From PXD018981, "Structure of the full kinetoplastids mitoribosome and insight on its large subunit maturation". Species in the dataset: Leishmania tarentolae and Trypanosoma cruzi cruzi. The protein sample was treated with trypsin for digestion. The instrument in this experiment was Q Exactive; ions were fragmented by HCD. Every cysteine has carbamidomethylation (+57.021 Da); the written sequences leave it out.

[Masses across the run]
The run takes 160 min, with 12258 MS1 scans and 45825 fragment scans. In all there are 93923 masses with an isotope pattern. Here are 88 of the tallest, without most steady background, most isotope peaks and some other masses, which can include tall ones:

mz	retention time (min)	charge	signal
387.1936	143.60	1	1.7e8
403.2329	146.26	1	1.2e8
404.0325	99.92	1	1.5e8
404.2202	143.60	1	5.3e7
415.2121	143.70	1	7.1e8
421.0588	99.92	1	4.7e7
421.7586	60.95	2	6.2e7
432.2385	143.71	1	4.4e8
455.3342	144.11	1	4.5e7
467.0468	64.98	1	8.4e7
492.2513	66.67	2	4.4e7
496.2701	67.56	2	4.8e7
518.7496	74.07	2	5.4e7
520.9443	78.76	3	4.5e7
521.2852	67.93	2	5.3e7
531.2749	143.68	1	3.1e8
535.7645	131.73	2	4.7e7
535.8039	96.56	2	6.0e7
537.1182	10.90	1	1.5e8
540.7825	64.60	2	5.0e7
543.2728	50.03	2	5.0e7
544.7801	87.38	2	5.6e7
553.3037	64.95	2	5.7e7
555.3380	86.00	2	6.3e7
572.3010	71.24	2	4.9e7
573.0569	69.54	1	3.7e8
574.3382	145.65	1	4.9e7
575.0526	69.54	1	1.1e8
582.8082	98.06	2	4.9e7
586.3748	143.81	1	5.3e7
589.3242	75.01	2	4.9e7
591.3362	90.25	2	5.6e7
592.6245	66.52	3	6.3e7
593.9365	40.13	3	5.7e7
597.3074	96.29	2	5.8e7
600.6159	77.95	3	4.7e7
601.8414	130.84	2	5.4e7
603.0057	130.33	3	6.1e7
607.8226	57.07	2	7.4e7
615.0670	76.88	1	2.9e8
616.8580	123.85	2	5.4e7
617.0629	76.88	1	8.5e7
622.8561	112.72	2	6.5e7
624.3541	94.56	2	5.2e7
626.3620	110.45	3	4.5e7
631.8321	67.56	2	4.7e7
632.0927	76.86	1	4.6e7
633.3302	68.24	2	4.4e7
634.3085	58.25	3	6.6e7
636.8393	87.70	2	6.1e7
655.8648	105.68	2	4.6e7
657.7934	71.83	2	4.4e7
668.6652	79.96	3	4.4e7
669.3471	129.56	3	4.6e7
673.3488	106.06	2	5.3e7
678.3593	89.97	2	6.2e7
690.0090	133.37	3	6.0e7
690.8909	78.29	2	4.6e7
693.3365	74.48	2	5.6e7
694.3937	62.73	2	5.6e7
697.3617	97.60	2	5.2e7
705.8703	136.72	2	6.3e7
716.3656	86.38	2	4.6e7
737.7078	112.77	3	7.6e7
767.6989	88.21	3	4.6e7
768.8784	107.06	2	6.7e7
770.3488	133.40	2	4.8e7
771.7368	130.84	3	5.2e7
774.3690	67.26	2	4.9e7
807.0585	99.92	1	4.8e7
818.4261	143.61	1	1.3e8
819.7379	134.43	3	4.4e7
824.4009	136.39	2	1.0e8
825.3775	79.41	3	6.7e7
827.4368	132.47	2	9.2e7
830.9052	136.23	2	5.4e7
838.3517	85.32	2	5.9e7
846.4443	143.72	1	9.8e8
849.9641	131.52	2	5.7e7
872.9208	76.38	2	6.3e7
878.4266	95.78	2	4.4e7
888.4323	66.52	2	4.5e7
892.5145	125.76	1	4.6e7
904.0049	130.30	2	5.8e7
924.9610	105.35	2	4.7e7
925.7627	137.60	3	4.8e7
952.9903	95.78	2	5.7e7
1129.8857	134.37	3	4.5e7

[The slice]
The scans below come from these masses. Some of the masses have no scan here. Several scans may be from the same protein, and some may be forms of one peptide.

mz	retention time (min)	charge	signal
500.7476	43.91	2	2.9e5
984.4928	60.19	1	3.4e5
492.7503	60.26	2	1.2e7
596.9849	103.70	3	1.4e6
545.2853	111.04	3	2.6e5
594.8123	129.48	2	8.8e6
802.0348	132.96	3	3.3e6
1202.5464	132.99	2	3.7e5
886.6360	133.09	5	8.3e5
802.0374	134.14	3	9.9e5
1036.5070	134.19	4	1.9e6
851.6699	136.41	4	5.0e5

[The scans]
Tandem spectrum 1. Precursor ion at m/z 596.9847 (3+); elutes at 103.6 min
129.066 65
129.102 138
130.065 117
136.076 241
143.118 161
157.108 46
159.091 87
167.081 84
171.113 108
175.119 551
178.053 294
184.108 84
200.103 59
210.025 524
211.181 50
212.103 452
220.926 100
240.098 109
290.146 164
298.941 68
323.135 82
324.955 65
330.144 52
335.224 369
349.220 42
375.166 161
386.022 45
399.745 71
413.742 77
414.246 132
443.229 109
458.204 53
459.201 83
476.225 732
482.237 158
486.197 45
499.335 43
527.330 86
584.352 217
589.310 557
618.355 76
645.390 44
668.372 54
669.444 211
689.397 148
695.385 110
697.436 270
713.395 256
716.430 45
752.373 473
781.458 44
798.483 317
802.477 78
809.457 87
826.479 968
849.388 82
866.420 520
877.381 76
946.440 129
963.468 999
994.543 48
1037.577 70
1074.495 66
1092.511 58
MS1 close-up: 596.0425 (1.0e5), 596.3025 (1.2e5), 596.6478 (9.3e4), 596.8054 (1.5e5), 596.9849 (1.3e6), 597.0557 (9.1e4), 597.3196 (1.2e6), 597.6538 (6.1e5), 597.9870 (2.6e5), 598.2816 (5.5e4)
Annotation: 175.12 [y_1 +R] | 290.15 [y_2 +D] | 476.23 [y_3 +W] | 589.31 [y_4 +L] | 752.37 [y_5 +Y] | 866.42 [y_6 +N] | 963.47 [y_7 +P] | 482.24 [y_7^2] | 1092.51 [y_8 +E] | 414.25 [b_3 +RKE] | 527.33 [b_4 +L] | 584.35 [b_5 +G] | 697.44 [b_6 +L] | 349.22 [b_6^2] | 826.48 [b_7 +E] | 413.74 [b_7^2] | 1037.58 [b_9 +PN] | 157.11 [y_1-18] | 459.20 [y_3-17] | 849.39 [y_6-17] | 946.44 [y_7-17] | 1074.50 [y_8-18] | 809.46 [b_7-17] | 499.34 [a_4] | 669.44 [a_6] | 798.48 [a_7] | 143.12 [int(LG-28)] | 171.11 [int(LG)] | 184.11 [int(PN-28)] | 212.10 [int(PN)] | 375.17 [int(PNY)] | 136.08 [immonium Y] | 159.09 [immonium W]
Top candidate: RKELGLEPNYLWDR (secure)
Source protein: Uncharacterized protein (LtaPh_2117000, A0A640KFB9)

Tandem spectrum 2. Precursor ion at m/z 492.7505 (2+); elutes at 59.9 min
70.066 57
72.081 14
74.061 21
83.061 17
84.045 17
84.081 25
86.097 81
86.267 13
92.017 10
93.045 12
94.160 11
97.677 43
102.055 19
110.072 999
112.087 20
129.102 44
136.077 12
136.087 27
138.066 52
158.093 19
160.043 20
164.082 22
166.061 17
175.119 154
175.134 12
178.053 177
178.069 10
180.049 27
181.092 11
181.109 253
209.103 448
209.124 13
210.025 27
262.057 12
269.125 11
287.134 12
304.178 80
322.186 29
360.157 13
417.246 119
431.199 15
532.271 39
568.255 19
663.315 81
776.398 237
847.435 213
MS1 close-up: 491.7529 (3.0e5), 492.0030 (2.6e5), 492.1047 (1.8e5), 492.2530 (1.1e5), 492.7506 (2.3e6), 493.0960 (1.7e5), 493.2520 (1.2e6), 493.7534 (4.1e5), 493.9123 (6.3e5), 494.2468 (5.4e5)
Annotation: 175.12 [y_1 +R] | 417.25 [y_3 +LE] | 532.27 [y_4 +D] | 663.32 [y_5 +M] | 776.40 [y_6 +L] | 847.44 [y_7 +A] | 209.10 [b_2 +HA] | 322.19 [b_3 +L] | 568.26 [b_5 +MD] | 158.09 [y_1-17] | 287.13 [y_2-17] | 304.18 [b_3-18] | 181.11 [a_2] | 360.16 [int(LMD)] | 431.20 [int(ALMD)] | 84.05 [immonium E-18] | 86.10 [immonium L/I] | 102.06 [immonium E] | 110.07 [immonium H] | 112.09 [immonium R-17]
Top candidate: HALMDLER (secure)
Source protein: Uncharacterized protein (LtaPh_2117000, A0A640KFB9)

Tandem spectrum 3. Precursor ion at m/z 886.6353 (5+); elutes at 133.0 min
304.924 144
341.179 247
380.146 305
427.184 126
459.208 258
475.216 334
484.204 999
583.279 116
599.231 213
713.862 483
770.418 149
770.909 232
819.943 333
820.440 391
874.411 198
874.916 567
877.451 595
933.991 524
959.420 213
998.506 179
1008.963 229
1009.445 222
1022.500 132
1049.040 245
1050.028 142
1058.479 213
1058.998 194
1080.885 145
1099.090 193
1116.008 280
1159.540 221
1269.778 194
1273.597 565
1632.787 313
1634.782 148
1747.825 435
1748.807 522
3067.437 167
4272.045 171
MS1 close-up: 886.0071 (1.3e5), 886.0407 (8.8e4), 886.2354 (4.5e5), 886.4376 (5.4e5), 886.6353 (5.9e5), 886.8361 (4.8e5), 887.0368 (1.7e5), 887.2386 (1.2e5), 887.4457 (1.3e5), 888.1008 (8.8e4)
Annotation: 713.86 [y_11^2] | 770.42 [y_12^2 +L] | 819.94 [y_13^2 +V] | 877.45 [y_14^2 +D] | 933.99 [y_15^2 +L] | 998.51 [y_16^2 +E] | 1049.04 [y_17^2 +T] | 380.15 [b_3 +TDY] | 1022.50 [b_8] | 1159.54 [b_9 +H] | 1273.60 [b_10 +N] | 1632.79 [b_13 +PYV] | 1747.83 [b_14 +D] | 874.41 [b_14^2] | 583.28 [b_14^3] | 1008.96 [b_17^2 +PDG] | 1058.48 [b_18^2 +V] | 1116.01 [b_19^2 +D] | 475.22 [b_4-18] | 427.18 [int(VDPD)] | 459.21 [int(TELD)] | 484.20 [int(PDGVD)] | 820.44 [y_13^2 13C] | 874.92 [b_14^2 13C]
Top candidate: TDYLPRFEHNPYVDPDGVDVTELDVLPFNTHEQIRER isolated at M+3 (probable)
Source protein: Uncharacterized protein (LtaPh_2117000, A0A640KFB9)

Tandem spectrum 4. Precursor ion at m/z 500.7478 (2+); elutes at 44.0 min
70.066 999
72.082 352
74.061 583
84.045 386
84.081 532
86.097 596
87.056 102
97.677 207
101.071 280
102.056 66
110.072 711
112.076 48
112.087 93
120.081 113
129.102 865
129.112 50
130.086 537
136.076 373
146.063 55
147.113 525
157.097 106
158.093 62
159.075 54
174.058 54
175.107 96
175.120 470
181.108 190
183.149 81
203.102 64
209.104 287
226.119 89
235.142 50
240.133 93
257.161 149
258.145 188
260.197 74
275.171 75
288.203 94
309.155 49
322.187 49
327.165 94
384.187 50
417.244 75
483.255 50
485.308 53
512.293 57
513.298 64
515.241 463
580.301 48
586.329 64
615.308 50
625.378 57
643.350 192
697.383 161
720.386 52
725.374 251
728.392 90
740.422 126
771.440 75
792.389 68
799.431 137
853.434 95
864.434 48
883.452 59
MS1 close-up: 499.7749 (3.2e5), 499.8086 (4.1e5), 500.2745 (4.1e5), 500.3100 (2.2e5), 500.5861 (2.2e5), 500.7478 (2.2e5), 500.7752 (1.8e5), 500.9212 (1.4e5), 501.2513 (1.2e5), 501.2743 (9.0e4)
Compared with scan 2, this peptide measures about 15.99 Da heavier. Shared peaks include that scan's b_2, b_3, y_1 and y_3. Shifted by that mass: scan 2's y_6 to 792.39.
Annotation: 175.12 [y_1 +R] | 417.24 [y_3 +LE] | 792.39 [y_6 +LM(ox)D] | 209.10 [b_2 +HA] | 322.19 [b_3 +L] | 158.09 [y_1-17] | 515.24 [y_4-17] | 615.31 [y_5-64] | 728.39 [y_6-64] | 799.43 [y_7-64] | 181.11 [a_2] | 84.05 [immonium E-18] | 86.10 [immonium L/I] | 102.06 [immonium E] | 110.07 [immonium H] | 112.09 [immonium R-17] | 129.11 [immonium R]
Top candidate: HALM(ox)DLER (probable)
Source protein: Uncharacterized protein (LtaPh_2117000, A0A640KFB9)

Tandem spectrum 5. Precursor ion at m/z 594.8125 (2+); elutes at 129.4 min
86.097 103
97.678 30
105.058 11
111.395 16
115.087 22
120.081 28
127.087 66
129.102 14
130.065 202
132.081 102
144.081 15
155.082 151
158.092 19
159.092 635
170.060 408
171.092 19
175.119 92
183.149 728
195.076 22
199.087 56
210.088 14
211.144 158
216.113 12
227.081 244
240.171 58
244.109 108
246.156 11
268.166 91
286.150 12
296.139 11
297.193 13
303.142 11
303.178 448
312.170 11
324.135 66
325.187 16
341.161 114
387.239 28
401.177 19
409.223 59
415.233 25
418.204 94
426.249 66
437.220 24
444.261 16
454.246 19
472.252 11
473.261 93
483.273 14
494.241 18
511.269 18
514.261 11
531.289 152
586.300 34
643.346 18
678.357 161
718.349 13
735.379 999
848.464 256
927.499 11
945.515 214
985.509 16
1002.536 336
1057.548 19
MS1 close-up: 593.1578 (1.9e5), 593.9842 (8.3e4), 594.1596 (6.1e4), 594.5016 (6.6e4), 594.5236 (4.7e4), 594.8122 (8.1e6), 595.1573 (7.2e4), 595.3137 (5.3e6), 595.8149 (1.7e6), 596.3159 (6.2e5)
Annotation: 175.12 [y_1 +R] | 246.16 [y_2 +A] | 303.18 [y_3 +G] | 418.20 [y_4 +D] | 531.29 [y_5 +I] | 678.36 [y_6 +F] | 735.38 [y_7 +G] | 848.46 [y_8 +I] | 945.52 [y_9 +P] | 473.26 [y_9^2] | 1002.54 [y_10 +G] | 244.11 [b_2 +WG] | 341.16 [b_3 +P] | 454.25 [b_4 +I] | 511.27 [b_5 +G] | 158.09 [y_1-17] | 286.15 [y_3-17] | 401.18 [y_4-17] | 514.26 [y_5-17] | 718.35 [y_7-17] | 927.50 [y_9-18] | 985.51 [y_10-17] | 216.11 [a_2] | 426.25 [a_4] | 483.27 [a_5] | 586.30 [precursor-17^2] | 127.09 [int(GP-28)] | 155.08 [int(GP)] | 183.15 [int(PI-28)] | 211.14 [int(PI)] | 268.17 [int(GPI)] | 325.19 [int(GPIG)] | 415.23 [int(PIGF)] | 643.35 [int(PIGFID)] | 86.10 [immonium L/I] | 120.08 [immonium F] | 159.09 [immonium W]
Top candidate: WGPIGFIDGAR (secure)
Source protein: Uncharacterized protein (LtaPh_2117000, A0A640KFB9)

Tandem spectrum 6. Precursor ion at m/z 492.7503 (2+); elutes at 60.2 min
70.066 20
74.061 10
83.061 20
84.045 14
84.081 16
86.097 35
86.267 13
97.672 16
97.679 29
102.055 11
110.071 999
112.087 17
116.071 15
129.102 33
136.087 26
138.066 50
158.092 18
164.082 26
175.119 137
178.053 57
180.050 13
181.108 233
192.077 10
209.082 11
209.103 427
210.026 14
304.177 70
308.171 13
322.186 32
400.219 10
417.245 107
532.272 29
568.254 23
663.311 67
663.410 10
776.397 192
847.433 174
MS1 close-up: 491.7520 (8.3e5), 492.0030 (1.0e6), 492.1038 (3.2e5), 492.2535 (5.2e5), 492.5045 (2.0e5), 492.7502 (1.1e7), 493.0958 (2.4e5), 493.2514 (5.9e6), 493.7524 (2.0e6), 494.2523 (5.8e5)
Same precursor as scan 2 and at about the same time. Recurring here: scan 2's b_3, b_5, y_1, y_3, y_4, y_5, y_6 and y_7.
Annotation: 175.12 [y_1 +R] | 417.25 [y_3 +LE] | 532.27 [y_4 +D] | 663.31 [y_5 +M] | 776.40 [y_6 +L] | 847.43 [y_7 +A] | 209.10 [b_2 +HA] | 322.19 [b_3 +L] | 568.25 [b_5 +MD] | 158.09 [y_1-17] | 400.22 [y_3-17] | 304.18 [b_3-18] | 181.11 [a_2] | 84.05 [immonium E-18] | 86.10 [immonium L/I] | 102.06 [immonium E] | 110.07 [immonium H] | 112.09 [immonium R-17]
Top candidate: HALMDLER (secure)
Source protein: Uncharacterized protein (LtaPh_2117000, A0A640KFB9)

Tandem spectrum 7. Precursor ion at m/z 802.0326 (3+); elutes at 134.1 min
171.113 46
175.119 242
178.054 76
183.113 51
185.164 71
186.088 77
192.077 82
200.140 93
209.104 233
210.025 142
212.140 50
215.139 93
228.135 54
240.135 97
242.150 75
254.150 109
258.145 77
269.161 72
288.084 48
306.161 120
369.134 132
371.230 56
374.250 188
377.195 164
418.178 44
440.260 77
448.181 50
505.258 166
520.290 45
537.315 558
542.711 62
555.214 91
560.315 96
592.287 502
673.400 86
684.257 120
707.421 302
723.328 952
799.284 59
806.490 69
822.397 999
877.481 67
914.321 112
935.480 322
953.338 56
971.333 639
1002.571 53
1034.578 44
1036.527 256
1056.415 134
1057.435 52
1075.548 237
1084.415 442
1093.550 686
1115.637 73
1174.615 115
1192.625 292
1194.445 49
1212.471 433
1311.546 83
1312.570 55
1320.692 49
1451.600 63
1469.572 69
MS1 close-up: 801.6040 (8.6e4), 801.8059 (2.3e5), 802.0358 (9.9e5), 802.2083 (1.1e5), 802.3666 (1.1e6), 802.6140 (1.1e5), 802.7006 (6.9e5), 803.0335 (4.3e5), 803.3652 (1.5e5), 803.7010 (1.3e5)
Annotation: 175.12 [y_1 +R] | 306.16 [y_2 +M] | 377.20 [y_3 +A] | 505.26 [y_4 +Q] | 592.29 [y_5 +S] | 723.33 [y_6 +M] | 822.40 [y_7 +V] | 935.48 [y_8 +L] | 1036.53 [y_9 +T] | 1093.55 [y_10 +G] | 1192.63 [y_11 +V] | 209.10 [b_2 +AH] | 369.13 [b_3 +C] | 555.21 [b_4 +W] | 684.26 [b_5 +E] | 799.28 [b_6 +D] | 971.33 [b_8 +N(deam)G] | 1084.42 [b_9 +L] | 542.71 [b_9^2] | 1212.47 [b_10 +Q] | 1311.55 [b_11 +V] | 1075.55 [y_10-18] | 1174.62 [y_11-18] | 1451.60 [b_13-18] | 1056.42 [a_9] | 171.11 [int(GL)] | 200.14 [int(QV-28)] | 215.14 [int(TL)] | 228.14 [int(QV)] | 240.14 [int(VGT-18)] | 242.15 [int(LQ)] | 258.15 [int(VGT)] | 288.08 [int(DN(deam)G)] | 371.23 [int(VGTL)] | 418.18 [int(MSQA)]
Top candidate: AHCWEDN(deam)GLQVGTLVMSQAMR (secure)
Source protein: Uncharacterized protein (LtaPh_2117000, A0A640KFB9)

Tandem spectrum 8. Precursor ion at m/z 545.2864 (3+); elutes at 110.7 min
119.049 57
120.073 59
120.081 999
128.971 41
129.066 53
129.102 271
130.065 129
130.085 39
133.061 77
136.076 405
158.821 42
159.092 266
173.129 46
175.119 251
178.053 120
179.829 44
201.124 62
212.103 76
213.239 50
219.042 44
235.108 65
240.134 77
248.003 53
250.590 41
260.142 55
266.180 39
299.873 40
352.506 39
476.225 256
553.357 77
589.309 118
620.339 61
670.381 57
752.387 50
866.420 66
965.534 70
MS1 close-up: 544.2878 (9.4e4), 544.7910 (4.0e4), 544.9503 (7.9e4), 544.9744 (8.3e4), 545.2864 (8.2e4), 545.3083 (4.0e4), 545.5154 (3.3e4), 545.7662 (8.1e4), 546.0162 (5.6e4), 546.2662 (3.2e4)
Annotation: 175.12 [y_1 +R] | 476.23 [y_3 +WD] | 589.31 [y_4 +L] | 752.39 [y_5 +Y] | 866.42 [y_6 +N] | 670.38 [b_6] | 240.13 [b_2-18] | 136.08 [immonium Y] | 159.09 [immonium W]
Top candidate: KELGLEPNYLWDR isolated at M+1 (secure)
Source protein: Uncharacterized protein (LtaPh_2117000, A0A640KFB9)

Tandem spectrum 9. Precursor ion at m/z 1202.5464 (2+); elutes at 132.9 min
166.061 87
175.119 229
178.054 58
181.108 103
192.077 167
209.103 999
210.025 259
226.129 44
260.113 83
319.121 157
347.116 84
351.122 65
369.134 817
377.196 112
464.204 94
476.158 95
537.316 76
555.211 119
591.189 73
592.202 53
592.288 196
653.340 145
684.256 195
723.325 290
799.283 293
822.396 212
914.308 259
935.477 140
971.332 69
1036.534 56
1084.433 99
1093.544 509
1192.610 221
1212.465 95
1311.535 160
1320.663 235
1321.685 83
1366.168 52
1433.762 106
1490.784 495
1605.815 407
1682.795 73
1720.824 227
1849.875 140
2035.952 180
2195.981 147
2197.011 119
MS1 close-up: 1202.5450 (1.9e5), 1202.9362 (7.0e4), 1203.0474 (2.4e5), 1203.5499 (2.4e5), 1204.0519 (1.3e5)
Same neutral mass as scan 7, in a different charge state. The peaks in common include scan 7's y_3, y_5, y_6, y_7, y_8, y_9, y_10 and y_11.
Annotation: 175.12 [y_1 +R] | 377.20 [y_3 +AM] | 592.29 [y_5 +SQ] | 723.33 [y_6 +M] | 822.40 [y_7 +V] | 935.48 [y_8 +L] | 1036.53 [y_9 +T] | 1093.54 [y_10 +G] | 1192.61 [y_11 +V] | 1320.66 [y_12 +Q] | 1433.76 [y_13 +L] | 1490.78 [y_14 +G] | 1605.82 [y_15 +N(deam)] | 1720.82 [y_16 +D] | 1849.88 [y_17 +E] | 2035.95 [y_18 +W] | 2195.98 [y_19 +C] | 209.10 [b_2 +AH] | 369.13 [b_3 +C] | 555.21 [b_4 +W] | 684.26 [b_5 +E] | 799.28 [b_6 +D] | 914.31 [b_7 +N(deam)] | 971.33 [b_8 +G] | 1212.47 [b_10 +LQ] | 1311.54 [b_11 +V] | 351.12 [b_3-18] | 181.11 [a_2] | 319.12 [int(CW-28)] | 347.12 [int(CW)] | 476.16 [int(CWE)] | 591.19 [int(CWED)]
Top candidate: AHCWEDN(deam)GLQVGTLVMSQAMR (secure)
Source protein: Uncharacterized protein (LtaPh_2117000, A0A640KFB9)

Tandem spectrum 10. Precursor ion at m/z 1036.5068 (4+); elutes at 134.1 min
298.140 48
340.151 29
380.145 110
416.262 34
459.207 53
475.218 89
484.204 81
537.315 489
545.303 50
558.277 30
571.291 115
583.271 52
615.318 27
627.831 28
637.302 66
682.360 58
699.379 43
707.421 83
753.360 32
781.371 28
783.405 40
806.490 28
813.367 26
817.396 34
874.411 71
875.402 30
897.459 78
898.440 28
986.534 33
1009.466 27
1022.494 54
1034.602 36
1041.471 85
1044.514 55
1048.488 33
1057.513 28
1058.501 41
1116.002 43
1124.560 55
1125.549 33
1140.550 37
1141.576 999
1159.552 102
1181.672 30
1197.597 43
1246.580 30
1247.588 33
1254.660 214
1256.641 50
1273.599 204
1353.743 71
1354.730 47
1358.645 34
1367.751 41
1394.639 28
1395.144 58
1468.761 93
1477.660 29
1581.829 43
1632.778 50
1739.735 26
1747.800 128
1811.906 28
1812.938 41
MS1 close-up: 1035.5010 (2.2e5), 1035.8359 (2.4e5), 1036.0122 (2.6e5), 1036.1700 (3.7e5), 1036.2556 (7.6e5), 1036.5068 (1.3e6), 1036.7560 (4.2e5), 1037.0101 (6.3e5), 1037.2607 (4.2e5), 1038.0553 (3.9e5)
Annotation: 416.26 [y_3 +QIR] | 545.30 [y_4 +E] | 682.36 [y_5 +H] | 783.41 [y_6 +T] | 897.46 [y_7 +N] | 1044.51 [y_8 +F] | 1141.58 [y_9 +P] | 571.29 [y_9^2] | 1254.66 [y_10 +L] | 627.83 [y_10^2] | 1353.74 [y_11 +V] | 1468.76 [y_12 +D] | 1581.83 [y_13 +L] | 1811.91 [y_15 +TE] | 1197.60 [y_21^2] | 380.15 [b_3 +TDY] | 1022.49 [b_8] | 1159.55 [b_9 +H] | 1273.60 [b_10 +N] | 637.30 [b_10^2] | 1632.78 [b_13 +PYV] | 1747.80 [b_14 +D] | 874.41 [b_14^2] | 583.27 [b_14^3] | 1058.50 [b_18^2] | 1116.00 [b_19^2 +D] | 1394.64 [b_24^2] | 1124.56 [y_9-17] | 1140.55 [y_20-17^2] | 1246.58 [y_22-17^2] | 475.22 [b_4-18] | 459.21 [int(TELD)] | 484.20 [int(PDGVD)] | 781.37 [int(PRFEHN)] | 1395.14 [b_24^2 13C]
Top candidate: TDYLPRFEHNPYVDPDGVDVTELDVLPFNTHEQIR isolated at M+2 (secure)
Source protein: Uncharacterized protein (LtaPh_2117000, A0A640KFB9)

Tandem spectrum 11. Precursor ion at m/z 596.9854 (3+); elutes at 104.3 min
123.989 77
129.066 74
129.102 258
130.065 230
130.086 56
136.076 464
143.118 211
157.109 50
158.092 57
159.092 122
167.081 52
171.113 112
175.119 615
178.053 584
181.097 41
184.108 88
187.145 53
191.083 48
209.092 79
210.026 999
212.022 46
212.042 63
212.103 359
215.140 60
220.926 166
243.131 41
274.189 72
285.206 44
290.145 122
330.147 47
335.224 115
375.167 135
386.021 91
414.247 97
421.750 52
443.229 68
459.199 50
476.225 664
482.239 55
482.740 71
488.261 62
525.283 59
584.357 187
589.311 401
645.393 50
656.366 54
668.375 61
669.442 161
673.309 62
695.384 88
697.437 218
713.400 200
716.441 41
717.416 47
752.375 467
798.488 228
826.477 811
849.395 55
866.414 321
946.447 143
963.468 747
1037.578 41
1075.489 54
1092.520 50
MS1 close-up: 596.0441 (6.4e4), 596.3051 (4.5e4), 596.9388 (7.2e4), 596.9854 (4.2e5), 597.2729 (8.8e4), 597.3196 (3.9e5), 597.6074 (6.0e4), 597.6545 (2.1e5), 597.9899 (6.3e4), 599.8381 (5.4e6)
Same precursor as scan 1. The peaks in common include that scan's y_2, y_3, y_4, y_5, y_6, y_7, y_7^2 and y_8.
Annotation: 175.12 [y_1 +R] | 290.15 [y_2 +D] | 476.23 [y_3 +W] | 589.31 [y_4 +L] | 752.38 [y_5 +Y] | 866.41 [y_6 +N] | 963.47 [y_7 +P] | 482.24 [y_7^2] | 1092.52 [y_8 +E] | 285.21 [b_2 +RK] | 414.25 [b_3 +E] | 584.36 [b_5 +LG] | 697.44 [b_6 +L] | 826.48 [b_7 +E] | 1037.58 [b_9 +PN] | 157.11 [y_1-18] | 158.09 [y_1-17] | 459.20 [y_3-17] | 849.40 [y_6-17] | 946.45 [y_7-17] | 1075.49 [y_8-17] | 669.44 [a_6] | 798.49 [a_7] | 143.12 [int(LG-28)] | 171.11 [int(LG)] | 184.11 [int(PN-28)] | 212.10 [int(PN)] | 375.17 [int(PNY)] | 136.08 [immonium Y] | 159.09 [immonium W]
Top candidate: RKELGLEPNYLWDR (secure)
Source protein: Uncharacterized protein (LtaPh_2117000, A0A640KFB9)

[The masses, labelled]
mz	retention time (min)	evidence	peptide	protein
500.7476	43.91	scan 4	HALM(ox)DLER	Uncharacterized protein (A0A640KFB9)
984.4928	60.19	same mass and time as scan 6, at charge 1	HALMDLER	Uncharacterized protein (A0A640KFB9)
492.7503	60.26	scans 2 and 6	HALMDLER	Uncharacterized protein (A0A640KFB9)
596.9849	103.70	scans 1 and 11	RKELGLEPNYLWDR	Uncharacterized protein (A0A640KFB9)
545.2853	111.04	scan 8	KELGLEPNYLWDR isolated at M+1	Uncharacterized protein (A0A640KFB9)
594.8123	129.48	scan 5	WGPIGFIDGAR	Uncharacterized protein (A0A640KFB9)
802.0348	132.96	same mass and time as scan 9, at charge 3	AHCWEDN(deam)GLQVGTLVMSQAMR	Uncharacterized protein (A0A640KFB9)
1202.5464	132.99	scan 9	AHCWEDN(deam)GLQVGTLVMSQAMR	Uncharacterized protein (A0A640KFB9)
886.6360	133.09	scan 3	TDYLPRFEHNPYVDPDGVDVTELDVLPFNTHEQIRER isolated at M+3	Uncharacterized protein (A0A640KFB9)
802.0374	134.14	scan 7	AHCWEDN(deam)GLQVGTLVMSQAMR	Uncharacterized protein (A0A640KFB9)
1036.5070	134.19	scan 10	TDYLPRFEHNPYVDPDGVDVTELDVLPFNTHEQIR isolated at M+2	Uncharacterized protein (A0A640KFB9)
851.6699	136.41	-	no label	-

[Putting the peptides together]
- Scans 1, 2, 3, 4, 5, 6, 7, 8, 9, 10 and 11: 7 peptides of Uncharacterized protein (LtaPh_2117000, A0A640KFB9). These scans cover residues 156-184 and 188-249 of its 544 residues.